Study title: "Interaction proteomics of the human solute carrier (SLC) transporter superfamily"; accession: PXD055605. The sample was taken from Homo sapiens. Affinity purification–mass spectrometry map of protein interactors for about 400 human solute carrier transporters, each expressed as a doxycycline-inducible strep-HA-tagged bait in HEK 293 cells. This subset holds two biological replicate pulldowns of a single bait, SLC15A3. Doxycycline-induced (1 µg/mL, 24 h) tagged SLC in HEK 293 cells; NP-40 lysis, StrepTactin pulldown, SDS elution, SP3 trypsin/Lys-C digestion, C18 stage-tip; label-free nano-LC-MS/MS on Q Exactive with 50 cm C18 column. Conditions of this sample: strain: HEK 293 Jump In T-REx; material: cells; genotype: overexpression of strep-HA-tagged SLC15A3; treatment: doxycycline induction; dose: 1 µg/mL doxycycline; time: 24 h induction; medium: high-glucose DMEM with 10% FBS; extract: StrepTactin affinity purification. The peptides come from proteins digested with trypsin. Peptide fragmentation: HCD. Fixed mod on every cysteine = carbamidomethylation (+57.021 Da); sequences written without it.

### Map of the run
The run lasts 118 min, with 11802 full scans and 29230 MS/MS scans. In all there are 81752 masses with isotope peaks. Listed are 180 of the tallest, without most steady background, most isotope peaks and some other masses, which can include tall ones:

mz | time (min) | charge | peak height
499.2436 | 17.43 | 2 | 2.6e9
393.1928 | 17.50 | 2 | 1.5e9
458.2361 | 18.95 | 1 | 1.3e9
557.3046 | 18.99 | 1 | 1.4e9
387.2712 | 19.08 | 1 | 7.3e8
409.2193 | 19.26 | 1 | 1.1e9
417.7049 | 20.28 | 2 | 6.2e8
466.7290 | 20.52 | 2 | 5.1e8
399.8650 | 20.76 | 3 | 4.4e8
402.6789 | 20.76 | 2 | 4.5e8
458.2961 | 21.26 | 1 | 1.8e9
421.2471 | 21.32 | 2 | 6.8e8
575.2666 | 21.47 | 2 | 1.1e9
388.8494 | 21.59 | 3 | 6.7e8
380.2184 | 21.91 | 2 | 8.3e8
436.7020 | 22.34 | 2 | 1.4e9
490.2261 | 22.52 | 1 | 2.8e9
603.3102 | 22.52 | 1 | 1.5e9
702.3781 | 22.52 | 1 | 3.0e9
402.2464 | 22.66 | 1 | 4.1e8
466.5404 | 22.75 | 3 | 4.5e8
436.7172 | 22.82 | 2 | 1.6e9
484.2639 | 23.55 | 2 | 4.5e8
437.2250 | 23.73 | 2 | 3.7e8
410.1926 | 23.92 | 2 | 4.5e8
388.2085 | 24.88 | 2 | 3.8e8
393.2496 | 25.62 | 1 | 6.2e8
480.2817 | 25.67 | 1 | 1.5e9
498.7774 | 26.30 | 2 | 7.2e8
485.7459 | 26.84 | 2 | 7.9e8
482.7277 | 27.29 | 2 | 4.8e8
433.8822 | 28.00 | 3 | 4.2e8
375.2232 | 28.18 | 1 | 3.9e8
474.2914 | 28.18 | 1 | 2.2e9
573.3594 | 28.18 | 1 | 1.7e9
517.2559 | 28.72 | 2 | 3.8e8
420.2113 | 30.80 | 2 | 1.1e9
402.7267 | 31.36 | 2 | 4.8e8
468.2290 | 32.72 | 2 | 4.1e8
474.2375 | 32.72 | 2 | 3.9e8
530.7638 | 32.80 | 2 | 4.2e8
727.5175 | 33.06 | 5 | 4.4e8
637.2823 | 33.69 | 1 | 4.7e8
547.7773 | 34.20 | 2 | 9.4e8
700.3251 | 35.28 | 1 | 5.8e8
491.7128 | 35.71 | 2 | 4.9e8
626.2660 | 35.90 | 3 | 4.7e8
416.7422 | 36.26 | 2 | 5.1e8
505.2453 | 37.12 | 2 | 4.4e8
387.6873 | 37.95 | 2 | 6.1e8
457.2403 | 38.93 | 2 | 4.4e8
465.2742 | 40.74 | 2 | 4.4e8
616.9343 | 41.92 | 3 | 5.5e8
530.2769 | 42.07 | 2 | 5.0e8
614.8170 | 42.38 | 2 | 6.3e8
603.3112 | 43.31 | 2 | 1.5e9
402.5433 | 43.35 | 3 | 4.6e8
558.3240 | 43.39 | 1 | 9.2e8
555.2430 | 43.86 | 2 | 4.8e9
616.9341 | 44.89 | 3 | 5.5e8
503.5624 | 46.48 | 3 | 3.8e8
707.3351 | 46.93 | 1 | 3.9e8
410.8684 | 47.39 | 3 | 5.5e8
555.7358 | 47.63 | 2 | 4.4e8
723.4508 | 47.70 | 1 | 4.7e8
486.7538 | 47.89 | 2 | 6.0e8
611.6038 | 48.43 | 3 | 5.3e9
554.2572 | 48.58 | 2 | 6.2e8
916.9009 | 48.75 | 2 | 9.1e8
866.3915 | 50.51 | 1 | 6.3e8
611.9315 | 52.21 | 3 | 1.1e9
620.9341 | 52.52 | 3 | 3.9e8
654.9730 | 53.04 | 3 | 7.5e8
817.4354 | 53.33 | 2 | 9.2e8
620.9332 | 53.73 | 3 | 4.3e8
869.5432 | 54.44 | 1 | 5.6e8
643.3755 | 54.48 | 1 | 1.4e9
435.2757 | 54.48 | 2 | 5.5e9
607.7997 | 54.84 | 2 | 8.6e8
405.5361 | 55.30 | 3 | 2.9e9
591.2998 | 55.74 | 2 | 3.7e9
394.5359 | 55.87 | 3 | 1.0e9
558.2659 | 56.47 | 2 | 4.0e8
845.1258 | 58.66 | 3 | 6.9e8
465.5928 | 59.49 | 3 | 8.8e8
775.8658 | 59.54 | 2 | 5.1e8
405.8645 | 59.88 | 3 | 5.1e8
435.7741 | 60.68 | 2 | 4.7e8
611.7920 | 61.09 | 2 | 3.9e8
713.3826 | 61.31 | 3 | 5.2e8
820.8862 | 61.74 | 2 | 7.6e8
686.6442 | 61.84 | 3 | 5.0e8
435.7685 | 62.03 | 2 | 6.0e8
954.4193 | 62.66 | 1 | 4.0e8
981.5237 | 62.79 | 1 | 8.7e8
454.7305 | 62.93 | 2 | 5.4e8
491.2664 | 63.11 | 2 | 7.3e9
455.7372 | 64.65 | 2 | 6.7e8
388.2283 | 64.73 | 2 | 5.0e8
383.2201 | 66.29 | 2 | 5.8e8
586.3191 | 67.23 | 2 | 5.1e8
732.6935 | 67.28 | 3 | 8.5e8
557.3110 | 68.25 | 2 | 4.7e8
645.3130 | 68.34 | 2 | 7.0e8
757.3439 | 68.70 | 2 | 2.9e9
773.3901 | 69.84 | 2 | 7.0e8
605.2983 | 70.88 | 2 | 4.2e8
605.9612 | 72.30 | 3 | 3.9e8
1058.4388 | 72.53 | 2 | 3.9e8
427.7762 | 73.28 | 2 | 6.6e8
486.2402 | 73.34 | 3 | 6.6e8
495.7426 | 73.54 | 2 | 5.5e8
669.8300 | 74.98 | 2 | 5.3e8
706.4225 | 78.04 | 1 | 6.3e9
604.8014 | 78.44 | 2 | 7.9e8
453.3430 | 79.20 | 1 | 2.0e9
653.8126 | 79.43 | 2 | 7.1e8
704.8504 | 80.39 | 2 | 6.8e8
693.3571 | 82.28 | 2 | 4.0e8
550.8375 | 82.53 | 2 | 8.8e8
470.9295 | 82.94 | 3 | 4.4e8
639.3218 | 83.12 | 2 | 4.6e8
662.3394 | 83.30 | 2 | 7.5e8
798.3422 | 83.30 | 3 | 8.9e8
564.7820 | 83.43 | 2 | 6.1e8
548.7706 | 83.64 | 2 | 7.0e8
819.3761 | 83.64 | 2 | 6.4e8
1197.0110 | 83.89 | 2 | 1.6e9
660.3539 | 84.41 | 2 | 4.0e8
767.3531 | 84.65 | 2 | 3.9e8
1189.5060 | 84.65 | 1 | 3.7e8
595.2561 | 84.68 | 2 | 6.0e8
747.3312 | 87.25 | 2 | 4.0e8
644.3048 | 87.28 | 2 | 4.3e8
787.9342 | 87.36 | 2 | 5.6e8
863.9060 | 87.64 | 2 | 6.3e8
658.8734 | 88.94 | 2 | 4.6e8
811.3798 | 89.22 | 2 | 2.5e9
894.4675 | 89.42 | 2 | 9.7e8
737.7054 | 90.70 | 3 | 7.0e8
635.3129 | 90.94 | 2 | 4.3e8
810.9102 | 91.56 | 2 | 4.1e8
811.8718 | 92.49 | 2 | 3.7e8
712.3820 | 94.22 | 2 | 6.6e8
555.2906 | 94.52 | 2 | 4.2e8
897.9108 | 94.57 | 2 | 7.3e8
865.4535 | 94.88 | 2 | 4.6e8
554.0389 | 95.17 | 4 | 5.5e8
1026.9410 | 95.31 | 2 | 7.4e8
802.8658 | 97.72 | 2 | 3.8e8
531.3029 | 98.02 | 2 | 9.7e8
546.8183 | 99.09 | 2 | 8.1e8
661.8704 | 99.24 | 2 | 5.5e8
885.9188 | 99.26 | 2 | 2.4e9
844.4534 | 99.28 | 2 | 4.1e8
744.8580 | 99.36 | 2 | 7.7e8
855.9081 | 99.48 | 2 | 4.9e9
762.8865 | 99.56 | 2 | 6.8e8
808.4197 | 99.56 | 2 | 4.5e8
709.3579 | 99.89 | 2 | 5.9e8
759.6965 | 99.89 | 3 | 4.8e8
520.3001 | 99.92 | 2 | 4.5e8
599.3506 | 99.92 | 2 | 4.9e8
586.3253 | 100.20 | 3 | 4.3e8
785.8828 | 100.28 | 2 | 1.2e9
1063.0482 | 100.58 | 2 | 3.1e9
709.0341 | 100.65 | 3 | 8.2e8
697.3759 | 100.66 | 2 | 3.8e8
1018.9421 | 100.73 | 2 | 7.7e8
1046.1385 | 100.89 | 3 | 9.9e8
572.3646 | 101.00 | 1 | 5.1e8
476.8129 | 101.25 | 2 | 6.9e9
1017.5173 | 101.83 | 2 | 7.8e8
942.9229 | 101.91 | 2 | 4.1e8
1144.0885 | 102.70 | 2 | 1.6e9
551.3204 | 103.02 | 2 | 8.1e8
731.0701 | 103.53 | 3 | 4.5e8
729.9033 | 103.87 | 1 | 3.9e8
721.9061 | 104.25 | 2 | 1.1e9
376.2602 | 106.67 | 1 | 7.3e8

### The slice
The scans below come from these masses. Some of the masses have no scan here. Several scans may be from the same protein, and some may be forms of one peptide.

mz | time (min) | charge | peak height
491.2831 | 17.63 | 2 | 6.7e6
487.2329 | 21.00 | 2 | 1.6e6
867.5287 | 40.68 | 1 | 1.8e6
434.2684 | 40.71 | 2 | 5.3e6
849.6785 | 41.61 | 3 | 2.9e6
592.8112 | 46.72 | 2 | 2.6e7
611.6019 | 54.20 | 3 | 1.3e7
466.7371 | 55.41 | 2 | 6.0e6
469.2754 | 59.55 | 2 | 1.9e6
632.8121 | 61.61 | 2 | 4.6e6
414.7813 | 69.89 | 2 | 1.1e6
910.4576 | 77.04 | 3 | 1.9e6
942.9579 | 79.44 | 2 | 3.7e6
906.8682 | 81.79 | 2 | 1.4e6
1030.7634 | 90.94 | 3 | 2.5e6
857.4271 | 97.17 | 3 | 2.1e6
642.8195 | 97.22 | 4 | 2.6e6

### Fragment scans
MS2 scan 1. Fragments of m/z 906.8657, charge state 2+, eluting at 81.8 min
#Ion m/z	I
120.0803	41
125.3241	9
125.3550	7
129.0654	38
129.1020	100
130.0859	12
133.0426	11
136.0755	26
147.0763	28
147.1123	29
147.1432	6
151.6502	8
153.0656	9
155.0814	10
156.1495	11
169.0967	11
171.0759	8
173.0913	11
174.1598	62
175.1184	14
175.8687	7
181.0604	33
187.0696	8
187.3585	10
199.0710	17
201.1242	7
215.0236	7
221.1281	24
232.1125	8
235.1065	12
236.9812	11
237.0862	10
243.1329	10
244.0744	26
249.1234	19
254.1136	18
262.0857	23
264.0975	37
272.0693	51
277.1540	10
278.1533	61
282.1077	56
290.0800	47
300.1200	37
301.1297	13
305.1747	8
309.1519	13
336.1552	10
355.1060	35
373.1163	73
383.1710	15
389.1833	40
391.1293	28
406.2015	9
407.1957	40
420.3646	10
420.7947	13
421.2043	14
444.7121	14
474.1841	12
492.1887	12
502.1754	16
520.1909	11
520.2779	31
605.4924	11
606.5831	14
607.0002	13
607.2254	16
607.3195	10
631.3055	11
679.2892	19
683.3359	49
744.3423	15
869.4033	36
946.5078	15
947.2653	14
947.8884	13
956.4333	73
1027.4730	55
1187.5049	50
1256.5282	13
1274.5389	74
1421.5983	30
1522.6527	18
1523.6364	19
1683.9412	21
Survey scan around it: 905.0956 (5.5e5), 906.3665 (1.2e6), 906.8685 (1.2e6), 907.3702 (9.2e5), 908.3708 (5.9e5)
Assigned peaks:
m/z 129.1020: y1-H2O
m/z 1274.5389: y11
m/z 956.4333: y8
m/z 373.1163: b3-H2O
m/z 278.1533: y2
m/z 1027.4730: y9
m/z 272.0693: b2-H2O
m/z 1187.5049: y10
m/z 683.3359: y5
m/z 290.0800: b2
m/z 120.0803: F immonium
m/z 407.1957: y3
m/z 389.1833: y3-H2O
m/z 869.4033: y7
m/z 520.2779: y4
m/z 1421.5983: y12
m/z 147.1123: y1
m/z 391.1293: b3
m/z 136.0755: Y immonium
m/z 221.1281: int. TF-CO
m/z 262.0857: a2
m/z 249.1234: int. TF
m/z 1522.6527: y13
m/z 607.2254: b5-H2O
m/z 1256.5282: y11-H2O
m/z 130.0859: y1-NH3
m/z 235.1065: int. FS
m/z 520.1909: b4-H2O
m/z 133.0426: C(cam) immonium
m/z 243.1329: int. LE
m/z 336.1552: int. TFS
m/z 277.1540: int. YL
m/z 187.0696: int. GE
Proposed sequence: ECTFSCASGEYLEMK selected as M+1
Posterior probability: 99%
Protein: Endosome/lysosome-associated apoptosis and autophagy regulator family member 2 (ELAPOR2, A8MWY0)

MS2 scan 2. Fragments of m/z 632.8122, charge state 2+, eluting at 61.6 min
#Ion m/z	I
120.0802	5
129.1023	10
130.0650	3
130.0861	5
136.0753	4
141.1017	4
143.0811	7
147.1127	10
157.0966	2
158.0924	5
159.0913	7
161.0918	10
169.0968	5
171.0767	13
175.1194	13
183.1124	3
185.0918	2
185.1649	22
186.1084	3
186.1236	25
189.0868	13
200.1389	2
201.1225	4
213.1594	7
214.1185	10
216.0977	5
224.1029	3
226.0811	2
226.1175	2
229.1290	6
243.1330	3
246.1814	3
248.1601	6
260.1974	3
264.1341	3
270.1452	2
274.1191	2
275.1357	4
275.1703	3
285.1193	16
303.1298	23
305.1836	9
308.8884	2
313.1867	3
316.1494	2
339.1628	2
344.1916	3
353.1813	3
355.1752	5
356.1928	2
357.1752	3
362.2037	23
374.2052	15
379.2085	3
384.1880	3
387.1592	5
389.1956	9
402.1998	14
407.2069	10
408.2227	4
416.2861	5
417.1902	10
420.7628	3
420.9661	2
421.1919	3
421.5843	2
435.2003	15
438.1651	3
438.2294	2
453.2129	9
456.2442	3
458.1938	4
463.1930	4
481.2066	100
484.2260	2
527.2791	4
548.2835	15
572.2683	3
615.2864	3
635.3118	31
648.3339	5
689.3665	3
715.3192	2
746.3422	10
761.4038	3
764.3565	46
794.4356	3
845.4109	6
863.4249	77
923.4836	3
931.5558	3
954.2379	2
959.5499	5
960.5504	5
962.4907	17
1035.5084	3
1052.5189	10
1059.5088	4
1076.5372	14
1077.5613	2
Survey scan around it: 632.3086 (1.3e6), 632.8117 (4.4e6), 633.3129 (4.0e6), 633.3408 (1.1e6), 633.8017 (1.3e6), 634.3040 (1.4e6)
Assigned peaks:
m/z 863.4249: y8
m/z 764.3565: y7
m/z 635.3118: y6
m/z 186.1236: int. NV-CO
m/z 303.1298: b3
m/z 362.2037: y4
m/z 962.4907: y9
m/z 285.1193: b3-H2O
m/z 374.2052: a4
m/z 548.2835: y5
m/z 402.1998: b4
m/z 1076.5372: y10
m/z 189.0868: b2
m/z 171.0767: b2-H2O
m/z 129.1023: y1-H2O
m/z 746.3422: y7-H2O
m/z 147.1127: y1
m/z 214.1185: int. NV
m/z 161.0918: a2
m/z 305.1836: y3
m/z 159.0913: W immonium
m/z 248.1601: y2
m/z 845.4109: y8-H2O
m/z 130.0861: y1-NH3
m/z 216.0977: int. TN
m/z 275.1357: a3
m/z 1059.5088: y10-NH3
m/z 384.1880: b4-H2O
m/z 344.1916: y4-H2O
m/z 313.1867: int. NVV
m/z 316.1494: int. VES
m/z 274.1191: int. SW
Proposed sequence: STNVVESWGGTK
Posterior probability: 99%
Protein: Endosome/lysosome-associated apoptosis and autophagy regulator family member 2 (ELAPOR2, A8MWY0)

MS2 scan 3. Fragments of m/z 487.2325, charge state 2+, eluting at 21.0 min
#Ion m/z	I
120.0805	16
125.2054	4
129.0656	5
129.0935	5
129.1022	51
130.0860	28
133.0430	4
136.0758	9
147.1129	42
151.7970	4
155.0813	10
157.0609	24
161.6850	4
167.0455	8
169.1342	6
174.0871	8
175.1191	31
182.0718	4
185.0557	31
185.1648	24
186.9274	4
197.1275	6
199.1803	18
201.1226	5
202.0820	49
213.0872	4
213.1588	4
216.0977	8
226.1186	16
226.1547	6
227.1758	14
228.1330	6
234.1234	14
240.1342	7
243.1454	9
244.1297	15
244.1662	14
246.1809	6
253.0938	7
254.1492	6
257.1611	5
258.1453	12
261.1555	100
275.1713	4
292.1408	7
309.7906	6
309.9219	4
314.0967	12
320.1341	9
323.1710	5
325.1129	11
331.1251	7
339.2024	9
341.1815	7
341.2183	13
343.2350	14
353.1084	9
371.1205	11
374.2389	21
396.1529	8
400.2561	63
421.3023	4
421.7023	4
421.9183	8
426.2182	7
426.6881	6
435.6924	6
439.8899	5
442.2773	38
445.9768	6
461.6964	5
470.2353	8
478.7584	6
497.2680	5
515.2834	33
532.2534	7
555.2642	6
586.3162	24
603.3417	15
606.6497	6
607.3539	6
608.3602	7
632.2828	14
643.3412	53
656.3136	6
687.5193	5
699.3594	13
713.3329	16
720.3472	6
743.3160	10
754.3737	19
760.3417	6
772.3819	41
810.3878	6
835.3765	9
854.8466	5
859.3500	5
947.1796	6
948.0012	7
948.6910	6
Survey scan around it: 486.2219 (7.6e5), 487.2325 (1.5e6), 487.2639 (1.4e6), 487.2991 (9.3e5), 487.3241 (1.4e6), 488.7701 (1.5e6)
Assigned peaks:
m/z 400.2561: y4
m/z 643.3412: y7
m/z 129.1022: y1-H2O
m/z 202.0820: b2
m/z 147.1129: y1
m/z 772.3819: y8
m/z 515.2834: y5
m/z 185.0557: b2-NH3
m/z 130.0860: y1-NH3
m/z 586.3162: y6
m/z 754.3737: y8-H2O
m/z 343.2350: y3
m/z 258.1453: y5^2
m/z 314.0967: b3-NH3
m/z 371.1205: b4-NH3
m/z 174.0871: a2
m/z 331.1251: b3
m/z 254.1492: int. GPV
m/z 246.1809: y2
m/z 497.2680: y5-H2O
Proposed sequence: SNEGADGPVK
Posterior probability: 99%
Protein: Ectodysplasin-A (EDA, Q92838)

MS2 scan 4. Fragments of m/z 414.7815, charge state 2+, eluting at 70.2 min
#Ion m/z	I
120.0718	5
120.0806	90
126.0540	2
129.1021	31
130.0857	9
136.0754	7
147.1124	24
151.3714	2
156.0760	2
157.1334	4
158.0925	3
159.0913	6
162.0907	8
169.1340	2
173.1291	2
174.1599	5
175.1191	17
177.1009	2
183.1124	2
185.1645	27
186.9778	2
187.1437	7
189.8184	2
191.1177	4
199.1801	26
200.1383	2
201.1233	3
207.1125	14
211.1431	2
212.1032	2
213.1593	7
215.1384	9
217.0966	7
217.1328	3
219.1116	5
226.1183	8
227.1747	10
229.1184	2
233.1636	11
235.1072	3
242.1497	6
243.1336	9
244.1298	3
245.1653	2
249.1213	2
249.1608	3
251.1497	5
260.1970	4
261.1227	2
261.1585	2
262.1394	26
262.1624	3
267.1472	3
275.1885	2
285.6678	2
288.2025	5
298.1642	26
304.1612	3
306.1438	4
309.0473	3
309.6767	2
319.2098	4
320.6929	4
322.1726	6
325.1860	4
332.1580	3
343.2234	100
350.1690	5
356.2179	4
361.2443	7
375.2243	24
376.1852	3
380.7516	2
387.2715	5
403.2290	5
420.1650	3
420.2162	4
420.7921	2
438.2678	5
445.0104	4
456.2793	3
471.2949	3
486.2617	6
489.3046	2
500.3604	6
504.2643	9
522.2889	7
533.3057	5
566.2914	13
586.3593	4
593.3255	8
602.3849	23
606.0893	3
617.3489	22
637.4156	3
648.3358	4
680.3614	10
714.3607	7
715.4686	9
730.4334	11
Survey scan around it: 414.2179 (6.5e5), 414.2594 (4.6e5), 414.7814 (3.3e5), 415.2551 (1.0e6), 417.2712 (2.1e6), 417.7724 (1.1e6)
Assigned peaks:
m/z 129.1021: y1-H2O
m/z 199.1801: a2
m/z 147.1124: y1
m/z 602.3849: y5
m/z 227.1747: b2
m/z 715.4686: y6
m/z 130.0857: y1-NH3
m/z 361.2443: y3
m/z 260.1970: y2
m/z 471.2949: y4-H2O
m/z 489.3046: y4
Proposed sequence: ILLQTIK
Posterior probability: 35%
Other contenders: IILQTIK, probability 35%; LIKVLDK, probability 20%
Protein: Cyclin-K (CCNK, O75909) (or a close relative), if the peptide is right

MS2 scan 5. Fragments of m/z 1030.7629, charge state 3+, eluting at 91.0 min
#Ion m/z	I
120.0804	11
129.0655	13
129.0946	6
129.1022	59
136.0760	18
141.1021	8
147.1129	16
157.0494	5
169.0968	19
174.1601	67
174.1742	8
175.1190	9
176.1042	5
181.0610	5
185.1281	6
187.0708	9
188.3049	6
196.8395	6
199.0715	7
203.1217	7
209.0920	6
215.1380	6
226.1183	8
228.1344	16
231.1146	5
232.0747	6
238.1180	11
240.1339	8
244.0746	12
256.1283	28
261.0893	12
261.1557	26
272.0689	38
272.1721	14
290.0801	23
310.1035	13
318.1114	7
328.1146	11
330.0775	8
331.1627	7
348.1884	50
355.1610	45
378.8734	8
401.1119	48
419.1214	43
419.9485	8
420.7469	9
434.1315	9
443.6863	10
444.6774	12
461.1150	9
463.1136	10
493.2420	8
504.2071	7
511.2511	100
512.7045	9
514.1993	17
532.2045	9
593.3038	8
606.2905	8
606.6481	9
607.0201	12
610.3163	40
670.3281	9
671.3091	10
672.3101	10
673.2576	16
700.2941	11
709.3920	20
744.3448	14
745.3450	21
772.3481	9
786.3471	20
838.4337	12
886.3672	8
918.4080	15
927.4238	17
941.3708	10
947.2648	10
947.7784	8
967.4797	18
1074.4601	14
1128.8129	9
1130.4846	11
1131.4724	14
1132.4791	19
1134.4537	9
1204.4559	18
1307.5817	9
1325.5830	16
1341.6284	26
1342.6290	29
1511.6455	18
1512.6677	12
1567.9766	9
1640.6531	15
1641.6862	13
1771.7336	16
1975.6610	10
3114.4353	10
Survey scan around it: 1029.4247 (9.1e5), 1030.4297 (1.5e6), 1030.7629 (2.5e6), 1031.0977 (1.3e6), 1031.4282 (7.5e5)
Assigned peaks:
m/z 511.2511: y4
m/z 129.1022: y1-H2O
m/z 348.1884: y3
m/z 401.1119: b3-H2O
m/z 355.1610: int. PAAD
m/z 419.1214: b3
m/z 610.3163: y5
m/z 272.0689: b2-H2O
m/z 256.1283: y4^2
m/z 261.1557: y2
m/z 290.0801: b2
m/z 709.3920: y6
m/z 169.0968: int. PA
m/z 1511.6455: y13
m/z 136.0760: Y immonium
m/z 967.4797: y8
m/z 1204.4559: b11
m/z 514.1993: b4-H2O
m/z 147.1129: y1
m/z 1771.7336: y15
m/z 1325.5830: y11
m/z 838.4337: y7
m/z 261.0893: int. ME
m/z 700.2941: b6
m/z 532.2045: b4
m/z 434.1315: int. ADSC
m/z 1307.5817: y11-H2O
m/z 187.0708: int. AD
m/z 886.3672: b8
m/z 593.3038: y5-NH3
m/z 493.2420: y4-H2O
m/z 240.1339: int. PAA
m/z 141.1021: int. PA-CO
m/z 331.1627: y3-NH3
m/z 318.1114: int. MEG
m/z 185.1281: int. AI
m/z 232.0747: int. CA
Proposed sequence: ECELPAADSCAIMEGEDNEEEVVYSNK selected as M+2
Posterior probability: 99%
Protein: Endosome/lysosome-associated apoptosis and autophagy regulator family member 2 (ELAPOR2, A8MWY0)

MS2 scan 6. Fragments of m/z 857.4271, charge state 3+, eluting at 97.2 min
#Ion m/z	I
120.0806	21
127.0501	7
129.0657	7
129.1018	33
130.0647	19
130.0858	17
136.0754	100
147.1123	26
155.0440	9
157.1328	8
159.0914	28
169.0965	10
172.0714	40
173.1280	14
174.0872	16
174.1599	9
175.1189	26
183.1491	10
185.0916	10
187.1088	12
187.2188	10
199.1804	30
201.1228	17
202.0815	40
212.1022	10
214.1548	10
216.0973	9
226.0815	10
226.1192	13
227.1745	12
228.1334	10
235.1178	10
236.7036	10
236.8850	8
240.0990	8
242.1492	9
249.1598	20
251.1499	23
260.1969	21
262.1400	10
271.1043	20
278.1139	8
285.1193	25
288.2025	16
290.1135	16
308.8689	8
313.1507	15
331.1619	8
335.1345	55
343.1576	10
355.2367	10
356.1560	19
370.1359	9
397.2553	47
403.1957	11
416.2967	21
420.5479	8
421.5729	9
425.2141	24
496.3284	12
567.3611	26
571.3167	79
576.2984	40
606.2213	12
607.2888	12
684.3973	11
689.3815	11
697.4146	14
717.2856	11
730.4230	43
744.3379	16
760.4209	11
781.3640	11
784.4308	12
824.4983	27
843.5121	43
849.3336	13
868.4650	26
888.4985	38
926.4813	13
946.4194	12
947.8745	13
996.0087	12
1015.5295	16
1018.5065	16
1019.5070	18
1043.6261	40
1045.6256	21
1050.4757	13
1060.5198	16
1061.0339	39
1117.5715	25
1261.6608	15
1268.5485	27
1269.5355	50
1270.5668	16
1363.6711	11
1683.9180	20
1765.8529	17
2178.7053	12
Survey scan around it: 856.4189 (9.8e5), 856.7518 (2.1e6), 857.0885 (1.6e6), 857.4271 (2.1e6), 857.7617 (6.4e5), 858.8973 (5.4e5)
Assigned peaks:
m/z 136.0754: Y immonium
m/z 335.1345: b3
m/z 397.2553: y3
m/z 843.5121: y7
m/z 730.4230: y6
m/z 172.0714: b2
m/z 1043.6261: y9
m/z 129.1018: y1-H2O
m/z 567.3611: y5
m/z 147.1123: y1
m/z 260.1969: y2
m/z 130.0858: y1-NH3
m/z 1060.5198: y18^2
m/z 496.3284: y4
m/z 996.0087: y17^2
m/z 155.0440: b2-NH3
Proposed sequence: GNYIESNRDDCTVSLIYAVHLK selected as M+3
Posterior probability: 99%
Protein: Endosome/lysosome-associated apoptosis and autophagy regulator family member 2 (ELAPOR2, A8MWY0)

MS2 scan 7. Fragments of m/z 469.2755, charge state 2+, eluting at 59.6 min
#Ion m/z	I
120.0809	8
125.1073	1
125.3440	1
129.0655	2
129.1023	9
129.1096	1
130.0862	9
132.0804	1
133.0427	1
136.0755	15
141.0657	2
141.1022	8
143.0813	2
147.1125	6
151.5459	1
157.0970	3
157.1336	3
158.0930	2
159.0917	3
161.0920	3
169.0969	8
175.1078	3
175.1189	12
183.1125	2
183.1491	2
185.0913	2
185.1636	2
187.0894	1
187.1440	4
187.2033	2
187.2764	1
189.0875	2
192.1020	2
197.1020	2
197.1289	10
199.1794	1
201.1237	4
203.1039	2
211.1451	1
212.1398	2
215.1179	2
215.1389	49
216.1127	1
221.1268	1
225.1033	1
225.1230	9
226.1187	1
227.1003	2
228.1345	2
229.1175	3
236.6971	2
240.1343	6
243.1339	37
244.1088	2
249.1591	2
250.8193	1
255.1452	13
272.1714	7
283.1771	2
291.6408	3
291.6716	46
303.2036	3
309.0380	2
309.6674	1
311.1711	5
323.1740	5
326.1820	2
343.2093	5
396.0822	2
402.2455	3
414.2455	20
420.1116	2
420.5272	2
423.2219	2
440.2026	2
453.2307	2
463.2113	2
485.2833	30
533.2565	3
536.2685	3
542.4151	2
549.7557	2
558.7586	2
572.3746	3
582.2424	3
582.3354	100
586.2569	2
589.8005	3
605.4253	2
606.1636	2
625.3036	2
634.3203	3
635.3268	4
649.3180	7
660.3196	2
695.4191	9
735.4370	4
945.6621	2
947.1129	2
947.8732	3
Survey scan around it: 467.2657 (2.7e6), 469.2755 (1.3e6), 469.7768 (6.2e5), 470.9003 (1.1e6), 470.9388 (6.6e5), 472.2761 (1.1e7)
Assigned peaks:
m/z 582.3354: y6
m/z 215.1389: a2
m/z 291.6716: y6^2
m/z 243.1339: b2
m/z 485.2833: y5
m/z 414.2455: y4
m/z 255.1452: y2-NH3
m/z 175.1189: y1
m/z 695.4191: y7
m/z 225.1230: b2-H2O
m/z 169.0969: int. PA
m/z 141.1022: int. PA-CO
m/z 272.1714: y2
m/z 240.1343: int. PAA
m/z 343.2093: y3
m/z 311.1711: int. PAAA
m/z 326.1820: y3-NH3
m/z 143.0813: int. AA
m/z 183.1491: int. LP-CO
m/z 158.0930: y1-NH3
m/z 211.1451: int. LP
Proposed sequence: ELLPAAAPR
Posterior probability: 99%
Protein: Ectodysplasin-A (EDA, Q92838)

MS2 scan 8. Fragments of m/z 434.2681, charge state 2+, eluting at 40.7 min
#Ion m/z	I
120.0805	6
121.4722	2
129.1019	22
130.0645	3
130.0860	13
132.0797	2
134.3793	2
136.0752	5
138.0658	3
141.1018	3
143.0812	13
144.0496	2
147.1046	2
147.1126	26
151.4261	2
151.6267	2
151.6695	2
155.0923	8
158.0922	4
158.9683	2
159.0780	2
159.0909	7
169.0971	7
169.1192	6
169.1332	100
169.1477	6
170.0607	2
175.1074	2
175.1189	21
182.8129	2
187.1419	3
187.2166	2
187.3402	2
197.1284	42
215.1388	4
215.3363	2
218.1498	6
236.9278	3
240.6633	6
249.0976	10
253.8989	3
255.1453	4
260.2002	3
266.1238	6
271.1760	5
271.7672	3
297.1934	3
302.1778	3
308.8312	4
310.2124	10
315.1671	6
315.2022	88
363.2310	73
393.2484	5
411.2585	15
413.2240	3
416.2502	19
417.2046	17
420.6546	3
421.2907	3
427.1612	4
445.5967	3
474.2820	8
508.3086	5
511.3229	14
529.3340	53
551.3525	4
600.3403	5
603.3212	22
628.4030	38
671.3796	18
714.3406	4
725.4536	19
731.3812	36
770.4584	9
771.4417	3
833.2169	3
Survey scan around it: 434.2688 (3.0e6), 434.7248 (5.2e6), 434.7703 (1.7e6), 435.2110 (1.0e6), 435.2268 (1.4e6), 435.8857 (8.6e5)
Assigned peaks:
m/z 169.1332: int. PV-CO
m/z 315.2022: y3
m/z 363.2310: y7^2
m/z 529.3340: y5
m/z 197.1284: int. PV
m/z 628.4030: y6
m/z 147.1126: y1
m/z 129.1019: y1-H2O
m/z 416.2502: y4
m/z 725.4536: y7
m/z 411.2585: int. PVLT
m/z 511.3229: y5-H2O
m/z 130.0860: y1-NH3
m/z 143.0812: b2
m/z 310.2124: int. PVL
m/z 169.0971: int. AP
m/z 218.1498: y2
m/z 508.3086: int. PVLTP
m/z 215.1388: int. LT
m/z 297.1934: y3-H2O
m/z 187.1419: int. LT-CO
m/z 141.1018: int. AP-CO
Proposed sequence: AAPVLTPAK
Posterior probability: 99%
Protein: Dolichyl-diphosphooligosaccharide--protein glycosyltransferase subunit KCP2 (KRTCAP2, Q8N6L1)

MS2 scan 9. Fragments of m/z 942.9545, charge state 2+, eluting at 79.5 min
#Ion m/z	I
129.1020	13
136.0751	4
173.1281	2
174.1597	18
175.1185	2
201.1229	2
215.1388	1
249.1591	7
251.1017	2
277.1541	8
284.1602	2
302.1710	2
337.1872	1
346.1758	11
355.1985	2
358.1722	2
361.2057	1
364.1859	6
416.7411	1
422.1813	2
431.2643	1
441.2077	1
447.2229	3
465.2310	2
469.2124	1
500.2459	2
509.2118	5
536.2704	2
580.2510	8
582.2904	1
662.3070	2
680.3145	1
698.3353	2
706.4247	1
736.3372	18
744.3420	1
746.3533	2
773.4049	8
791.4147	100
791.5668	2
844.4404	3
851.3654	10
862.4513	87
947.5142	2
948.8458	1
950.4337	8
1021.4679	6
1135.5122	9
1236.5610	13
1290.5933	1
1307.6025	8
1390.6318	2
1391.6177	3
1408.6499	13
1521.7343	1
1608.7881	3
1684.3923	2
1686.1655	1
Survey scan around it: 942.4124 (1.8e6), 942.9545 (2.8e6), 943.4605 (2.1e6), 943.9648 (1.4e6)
Assigned peaks:
m/z 736.3372: y7
m/z 1408.6499: y14
m/z 1236.5610: y12
m/z 346.1758: b3-H2O
m/z 851.3654: y8
m/z 1135.5122: y11
m/z 1307.6025: y13
m/z 950.4337: y9
m/z 580.2510: y5
m/z 277.1541: b2
m/z 249.1591: a2
m/z 364.1859: b3
m/z 1021.4679: y10
m/z 509.2118: y4
m/z 136.0751: Y immonium
m/z 1391.6177: y14-NH3
m/z 284.1602: int. SIT-H2O
m/z 302.1710: int. SIT
m/z 175.1185: y1
m/z 1390.6318: y14-H2O
m/z 422.1813: y3
m/z 465.2310: int. YSIT
m/z 358.1722: int. ATNA
m/z 1521.7343: y15
Proposed sequence: IYSITATNAVDGVASSCR
Posterior probability: 90%
Protein: Endosome/lysosome-associated apoptosis and autophagy regulator family member 2 (ELAPOR2, A8MWY0)

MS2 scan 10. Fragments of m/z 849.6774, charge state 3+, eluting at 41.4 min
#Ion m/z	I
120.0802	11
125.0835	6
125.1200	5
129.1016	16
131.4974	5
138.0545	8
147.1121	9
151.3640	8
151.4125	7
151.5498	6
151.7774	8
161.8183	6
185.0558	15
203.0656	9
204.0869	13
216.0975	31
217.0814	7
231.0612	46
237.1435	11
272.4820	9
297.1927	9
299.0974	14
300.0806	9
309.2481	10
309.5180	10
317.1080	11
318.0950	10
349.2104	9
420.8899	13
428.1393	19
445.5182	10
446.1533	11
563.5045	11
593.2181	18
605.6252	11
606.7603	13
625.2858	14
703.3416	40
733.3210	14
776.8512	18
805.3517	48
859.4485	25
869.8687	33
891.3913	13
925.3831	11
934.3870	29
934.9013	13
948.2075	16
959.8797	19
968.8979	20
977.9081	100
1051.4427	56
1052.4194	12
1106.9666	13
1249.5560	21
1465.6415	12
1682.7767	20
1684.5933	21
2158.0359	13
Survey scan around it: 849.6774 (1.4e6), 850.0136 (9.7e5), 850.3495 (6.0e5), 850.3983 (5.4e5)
Assigned peaks:
m/z 977.9081: y17^2
m/z 1051.4427: y18^2
m/z 805.3517: y14^2
m/z 231.0612: b2
m/z 703.3416: y6
m/z 869.8687: y15^2
m/z 216.0975: int. SQ
m/z 934.3870: y16^2
m/z 859.4485: y7
m/z 1249.5560: y10
m/z 968.8979: y17-H2O^2
m/z 428.1393: b4-H2O
m/z 593.2181: b5
m/z 776.8512: y13^2
m/z 129.1016: y1-H2O
m/z 733.3210: y12^2
m/z 625.2858: y10^2
m/z 1106.9666: y19-NH3^2
m/z 1465.6415: y12
m/z 925.3831: y16-H2O^2
m/z 120.0802: F immonium
m/z 446.1533: b4
m/z 318.0950: b3
m/z 349.2104: y3
m/z 203.0656: a2
m/z 147.1121: y1
m/z 300.0806: b3-H2O
m/z 217.0814: int. SE
Proposed sequence: DDSQFSEEGSSECTERPPCTTK
Posterior probability: 99%
Protein: Endosome/lysosome-associated apoptosis and autophagy regulator family member 2 (ELAPOR2, A8MWY0)

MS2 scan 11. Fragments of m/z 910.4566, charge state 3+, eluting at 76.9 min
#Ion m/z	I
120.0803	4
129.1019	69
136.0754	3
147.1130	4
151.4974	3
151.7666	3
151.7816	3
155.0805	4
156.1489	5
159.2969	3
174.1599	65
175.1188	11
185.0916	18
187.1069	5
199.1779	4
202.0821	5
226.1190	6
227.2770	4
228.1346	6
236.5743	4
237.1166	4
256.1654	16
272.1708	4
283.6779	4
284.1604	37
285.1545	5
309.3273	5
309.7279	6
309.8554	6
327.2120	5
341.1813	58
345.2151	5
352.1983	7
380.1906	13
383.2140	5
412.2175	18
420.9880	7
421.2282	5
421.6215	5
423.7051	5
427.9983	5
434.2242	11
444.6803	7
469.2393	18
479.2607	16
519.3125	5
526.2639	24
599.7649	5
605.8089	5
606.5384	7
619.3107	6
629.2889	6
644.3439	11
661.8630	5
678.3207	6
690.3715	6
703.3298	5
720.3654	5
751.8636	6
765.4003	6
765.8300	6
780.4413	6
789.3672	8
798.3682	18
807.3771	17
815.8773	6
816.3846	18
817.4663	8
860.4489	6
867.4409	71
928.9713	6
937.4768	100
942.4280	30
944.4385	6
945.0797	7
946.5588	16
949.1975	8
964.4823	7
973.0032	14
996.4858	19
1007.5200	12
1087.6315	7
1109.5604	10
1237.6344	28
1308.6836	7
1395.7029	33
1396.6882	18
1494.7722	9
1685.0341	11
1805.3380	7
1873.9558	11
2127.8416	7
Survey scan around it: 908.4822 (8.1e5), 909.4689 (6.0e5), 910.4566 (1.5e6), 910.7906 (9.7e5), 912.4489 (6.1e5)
Assigned peaks:
m/z 937.4768: y21^2
m/z 867.4409: y9
m/z 341.1813: b4
m/z 284.1604: b3
m/z 1395.7029: y15
m/z 1237.6344: y13
m/z 526.2639: b7
m/z 996.4858: y10
m/z 185.0916: b2
m/z 469.2393: b6
m/z 412.2175: b5
m/z 479.2607: int. PGPGAV
m/z 256.1654: a3
m/z 973.0032: y22^2
m/z 380.1906: int. PGPGA
m/z 434.2242: y9^2
m/z 175.1188: y1
m/z 1873.9558: y21
m/z 1109.5604: y11
m/z 1494.7722: y16
m/z 1308.6836: y14
m/z 964.4823: y22-NH3^2
m/z 860.4489: y19^2
m/z 619.3107: y13^2
m/z 228.1346: int. AVG
m/z 928.9713: y21-NH3^2
m/z 226.1190: int. APG
m/z 285.1545: int. VGAG
m/z 383.2140: y3
m/z 187.1069: int. VS
m/z 202.0821: int. GGS
m/z 155.0805: int. PG
Proposed sequence: (ac)-AAVGAGGSTAAPGPGAVSAGALEPGTASAAHR
Posterior probability: 99%
Protein: UDP-galactose translocator (SLC35A2, P78381)

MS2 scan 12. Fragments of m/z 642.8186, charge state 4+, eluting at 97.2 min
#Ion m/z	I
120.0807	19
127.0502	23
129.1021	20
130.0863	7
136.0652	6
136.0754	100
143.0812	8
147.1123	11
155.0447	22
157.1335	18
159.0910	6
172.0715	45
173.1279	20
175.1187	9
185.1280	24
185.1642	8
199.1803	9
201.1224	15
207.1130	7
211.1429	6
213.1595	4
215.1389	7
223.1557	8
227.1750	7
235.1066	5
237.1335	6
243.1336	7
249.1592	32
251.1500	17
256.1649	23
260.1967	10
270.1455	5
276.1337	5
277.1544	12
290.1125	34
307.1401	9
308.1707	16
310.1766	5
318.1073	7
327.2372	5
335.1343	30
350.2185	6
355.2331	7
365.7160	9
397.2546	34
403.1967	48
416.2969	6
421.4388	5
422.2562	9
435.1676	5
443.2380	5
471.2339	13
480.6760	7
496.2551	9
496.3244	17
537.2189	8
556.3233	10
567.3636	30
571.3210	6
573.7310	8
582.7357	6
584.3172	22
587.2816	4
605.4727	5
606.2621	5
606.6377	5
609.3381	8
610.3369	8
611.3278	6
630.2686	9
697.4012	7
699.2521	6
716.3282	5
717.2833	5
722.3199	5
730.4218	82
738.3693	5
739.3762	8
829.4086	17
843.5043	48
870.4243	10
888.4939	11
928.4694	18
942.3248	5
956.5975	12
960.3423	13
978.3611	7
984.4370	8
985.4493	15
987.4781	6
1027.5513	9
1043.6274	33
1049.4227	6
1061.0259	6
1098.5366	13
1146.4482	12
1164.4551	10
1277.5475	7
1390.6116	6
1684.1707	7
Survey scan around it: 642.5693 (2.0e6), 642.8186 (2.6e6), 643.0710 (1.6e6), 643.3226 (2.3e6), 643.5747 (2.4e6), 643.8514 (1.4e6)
Assigned peaks:
m/z 136.0754: Y immonium
m/z 730.4218: y6
m/z 843.5043: y7
m/z 172.0715: b2
m/z 397.2546: y3
m/z 1043.6274: y9
m/z 567.3636: y5
m/z 335.1343: b3
m/z 155.0447: b2-NH3
m/z 129.1021: y1-H2O
m/z 496.3244: y4
m/z 308.1707: int. AVH
m/z 471.2339: int. YAVH
m/z 956.5975: y8
m/z 147.1123: y1
m/z 260.1967: y2
m/z 422.2562: y7^2
m/z 307.1401: a3
m/z 365.7160: y6^2
m/z 130.0863: y1-NH3
m/z 318.1073: b3-NH3
m/z 987.4781: y17-NH3^2
m/z 350.2185: int. VHL
Proposed sequence: GNYIESNRDDCTVSLIYAVHLK selected as M+1
Posterior probability: 90%
Other contenders: GNYIESN(deam)RDDCTVSLIYAVHLK, probability 5%
Protein: Endosome/lysosome-associated apoptosis and autophagy regulator family member 2 (ELAPOR2, A8MWY0)

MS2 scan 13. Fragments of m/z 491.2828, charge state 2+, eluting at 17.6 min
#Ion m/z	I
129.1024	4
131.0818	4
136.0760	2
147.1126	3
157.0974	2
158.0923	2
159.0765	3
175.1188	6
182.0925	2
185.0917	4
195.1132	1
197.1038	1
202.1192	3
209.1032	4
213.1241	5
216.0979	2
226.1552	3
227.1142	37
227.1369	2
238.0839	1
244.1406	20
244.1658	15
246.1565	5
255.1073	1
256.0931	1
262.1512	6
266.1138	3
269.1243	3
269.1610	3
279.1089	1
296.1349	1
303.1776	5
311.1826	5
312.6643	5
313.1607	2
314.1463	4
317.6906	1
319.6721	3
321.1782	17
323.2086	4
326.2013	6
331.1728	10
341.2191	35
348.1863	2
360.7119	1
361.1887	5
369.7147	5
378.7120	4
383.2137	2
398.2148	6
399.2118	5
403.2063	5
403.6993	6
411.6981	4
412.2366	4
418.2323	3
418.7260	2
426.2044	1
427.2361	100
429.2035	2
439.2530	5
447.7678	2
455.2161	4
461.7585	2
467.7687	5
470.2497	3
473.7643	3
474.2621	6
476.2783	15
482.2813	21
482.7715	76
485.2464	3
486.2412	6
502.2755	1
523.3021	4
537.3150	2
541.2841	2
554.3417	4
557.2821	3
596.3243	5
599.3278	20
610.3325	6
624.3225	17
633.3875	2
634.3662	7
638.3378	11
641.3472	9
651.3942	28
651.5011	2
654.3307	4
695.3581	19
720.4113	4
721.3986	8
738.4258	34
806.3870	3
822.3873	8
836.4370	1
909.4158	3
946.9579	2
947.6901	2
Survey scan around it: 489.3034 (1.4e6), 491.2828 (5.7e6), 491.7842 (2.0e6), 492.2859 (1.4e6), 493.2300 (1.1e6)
Assigned peaks:
m/z 482.7715: precursor-NH3^2
m/z 227.1142: b2-NH3
m/z 341.2191: y3
m/z 738.4258: y7
m/z 651.3942: y6
m/z 482.2813: precursor-H2O^2
m/z 244.1406: b2
m/z 624.3225: b6-NH3
m/z 321.1782: b6^2
m/z 244.1658: y2
m/z 331.1728: b3
m/z 641.3472: b6
m/z 721.3986: y7-NH3
m/z 634.3662: y6-NH3
m/z 398.2148: int. RSPG
m/z 326.2013: y6^2
m/z 369.7147: y7^2
m/z 312.6643: b6-NH3^2
m/z 361.1887: b7-NH3^2
m/z 303.1776: a3
m/z 439.2530: y8-NH3^2
m/z 311.1826: int. PGR
m/z 185.0917: int. SP
m/z 129.1024: y1-H2O
m/z 554.3417: y5
m/z 720.4113: y7-H2O
m/z 314.1463: b3-NH3
m/z 323.2086: y3-H2O
m/z 485.2464: b5
m/z 418.2323: b8^2
m/z 147.1126: y1
m/z 269.1610: y5-NH3^2
m/z 226.1552: y2-H2O
m/z 157.0974: int. SP-CO
m/z 447.7678: y8^2
m/z 313.1607: b3-H2O
m/z 537.3150: y5-NH3
m/z 227.1369: y2-NH3
m/z 195.1132: int. PP
m/z 360.7119: y7-H2O^2
m/z 317.6906: y6-NH3^2
Proposed sequence: SRSPGRPPK
Posterior probability: 99%
Protein: Delta(14)-sterol reductase LBR (LBR, Q14739)

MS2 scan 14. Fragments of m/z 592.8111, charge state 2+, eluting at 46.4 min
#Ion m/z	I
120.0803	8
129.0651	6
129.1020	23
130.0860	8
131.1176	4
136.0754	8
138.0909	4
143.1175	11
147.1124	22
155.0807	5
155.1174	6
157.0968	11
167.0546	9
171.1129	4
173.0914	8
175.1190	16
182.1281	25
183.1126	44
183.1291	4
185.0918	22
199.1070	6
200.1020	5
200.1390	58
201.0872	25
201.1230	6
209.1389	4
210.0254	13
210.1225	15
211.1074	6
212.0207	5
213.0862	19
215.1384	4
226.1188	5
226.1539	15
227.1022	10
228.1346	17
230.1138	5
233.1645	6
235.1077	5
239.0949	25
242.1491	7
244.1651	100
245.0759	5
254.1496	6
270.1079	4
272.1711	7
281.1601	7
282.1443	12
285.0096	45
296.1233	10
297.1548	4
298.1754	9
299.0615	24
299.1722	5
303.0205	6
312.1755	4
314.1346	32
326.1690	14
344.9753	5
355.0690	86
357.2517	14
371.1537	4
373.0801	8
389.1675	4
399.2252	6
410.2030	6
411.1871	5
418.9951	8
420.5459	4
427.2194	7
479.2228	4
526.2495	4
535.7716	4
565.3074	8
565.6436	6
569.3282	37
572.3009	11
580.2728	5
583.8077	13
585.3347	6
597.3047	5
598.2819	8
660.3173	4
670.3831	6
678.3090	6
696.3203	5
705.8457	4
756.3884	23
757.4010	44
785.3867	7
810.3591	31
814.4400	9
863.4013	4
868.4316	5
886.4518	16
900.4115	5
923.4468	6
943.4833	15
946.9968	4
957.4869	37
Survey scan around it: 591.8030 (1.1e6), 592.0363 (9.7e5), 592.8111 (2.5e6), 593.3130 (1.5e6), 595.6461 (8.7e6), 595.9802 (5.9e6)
Assigned peaks: nothing assigned
Proposed sequence: none found

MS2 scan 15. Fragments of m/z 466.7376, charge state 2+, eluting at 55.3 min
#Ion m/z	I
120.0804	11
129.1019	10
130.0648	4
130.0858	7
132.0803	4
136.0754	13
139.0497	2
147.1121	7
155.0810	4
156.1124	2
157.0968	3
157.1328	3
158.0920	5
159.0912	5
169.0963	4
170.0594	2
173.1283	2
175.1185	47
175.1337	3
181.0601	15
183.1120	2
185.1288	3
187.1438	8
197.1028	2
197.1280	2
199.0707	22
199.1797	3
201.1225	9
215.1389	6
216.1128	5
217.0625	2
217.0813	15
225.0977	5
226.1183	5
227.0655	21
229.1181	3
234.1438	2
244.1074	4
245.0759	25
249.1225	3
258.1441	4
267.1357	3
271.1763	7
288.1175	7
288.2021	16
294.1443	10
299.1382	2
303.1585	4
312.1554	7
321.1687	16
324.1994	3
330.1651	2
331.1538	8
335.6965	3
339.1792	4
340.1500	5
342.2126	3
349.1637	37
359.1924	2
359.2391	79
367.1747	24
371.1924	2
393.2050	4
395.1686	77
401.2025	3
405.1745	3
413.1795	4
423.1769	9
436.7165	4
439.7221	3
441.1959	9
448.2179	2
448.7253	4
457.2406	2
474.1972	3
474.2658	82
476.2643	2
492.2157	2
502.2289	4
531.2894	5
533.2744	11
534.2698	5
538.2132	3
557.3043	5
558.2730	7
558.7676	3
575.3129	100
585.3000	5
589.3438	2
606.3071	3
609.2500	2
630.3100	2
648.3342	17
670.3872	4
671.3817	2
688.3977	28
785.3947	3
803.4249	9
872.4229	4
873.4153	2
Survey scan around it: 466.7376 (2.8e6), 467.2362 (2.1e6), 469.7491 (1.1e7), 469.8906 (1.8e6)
Assigned peaks:
m/z 575.3129: y5
m/z 474.2658: y4
m/z 359.2391: y3
m/z 175.1185: y1
m/z 688.3977: y6
m/z 245.0759: b2
m/z 227.0655: b2-H2O
m/z 288.2021: y2
m/z 217.0813: a2
m/z 441.1959: b4-H2O
m/z 201.1225: int. DL-CO
m/z 803.4249: y7
m/z 187.1438: int. LT-CO
m/z 288.1175: int. TDA
m/z 271.1763: y2-NH3
m/z 215.1389: int. LT
m/z 158.0920: y1-NH3
m/z 340.1500: b3-H2O
m/z 557.3043: y5-H2O
m/z 670.3872: y6-H2O
m/z 157.1328: int. AI-CO
m/z 335.6965: y6-H2O^2
m/z 342.2126: y3-NH3
m/z 401.2025: int. LTDA
m/z 185.1288: int. AI
m/z 229.1181: int. DL
m/z 197.1280: int. LT-H2O
m/z 457.2406: y4-NH3
m/z 330.1651: a3
Proposed sequence: EDLTDAIR
Posterior probability: 99%
Protein: Endosome/lysosome-associated apoptosis and autophagy regulator family member 2 (ELAPOR2, A8MWY0)

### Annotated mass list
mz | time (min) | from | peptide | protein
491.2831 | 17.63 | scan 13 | SRSPGRPPK | LBR
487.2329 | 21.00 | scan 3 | SNEGADGPVK | EDA
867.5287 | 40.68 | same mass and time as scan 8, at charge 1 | AAPVLTPAK | KRTCAP2
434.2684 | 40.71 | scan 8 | AAPVLTPAK | KRTCAP2
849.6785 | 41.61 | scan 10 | DDSQFSEEGSSECTERPPCTTK | ELAPOR2
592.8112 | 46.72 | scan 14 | not assigned | -
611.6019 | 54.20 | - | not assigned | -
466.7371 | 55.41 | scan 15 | EDLTDAIR | ELAPOR2
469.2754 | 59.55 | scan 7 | ELLPAAAPR | EDA
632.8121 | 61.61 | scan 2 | STNVVESWGGTK | ELAPOR2
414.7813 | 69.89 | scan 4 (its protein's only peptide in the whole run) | ILLQTIK (only a guess) | CCNK (or a close relative), if the peptide is right (rests on one peptide)
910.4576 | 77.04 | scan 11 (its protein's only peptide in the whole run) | (ac)-AAVGAGGSTAAPGPGAVSAGALEPGTASAAHR | SLC35A2 (rests on one peptide)
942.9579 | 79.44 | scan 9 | IYSITATNAVDGVASSCR | ELAPOR2
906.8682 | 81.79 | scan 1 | ECTFSCASGEYLEMK selected as M+1 | ELAPOR2
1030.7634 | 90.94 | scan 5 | ECELPAADSCAIMEGEDNEEEVVYSNK selected as M+2 | ELAPOR2
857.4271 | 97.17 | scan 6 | GNYIESNRDDCTVSLIYAVHLK selected as M+3 | ELAPOR2
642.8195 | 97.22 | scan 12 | GNYIESNRDDCTVSLIYAVHLK selected as M+1 | ELAPOR2

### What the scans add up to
- Scans 1, 2, 5, 6, 9, 10, 12 and 15: 7 peptides of Endosome/lysosome-associated apoptosis and autophagy regulator family member 2 (ELAPOR2, A8MWY0). These scans cover residues 102-116, 176-197, 328-349, 378-385, 537-548, 588-605 and 971-997 of its 1029 residues.
- Scans 3 and 7: 2 peptides of Ectodysplasin-A (EDA, Q92838). These scans cover residues 10-18 and 162-171 of its 391 residues.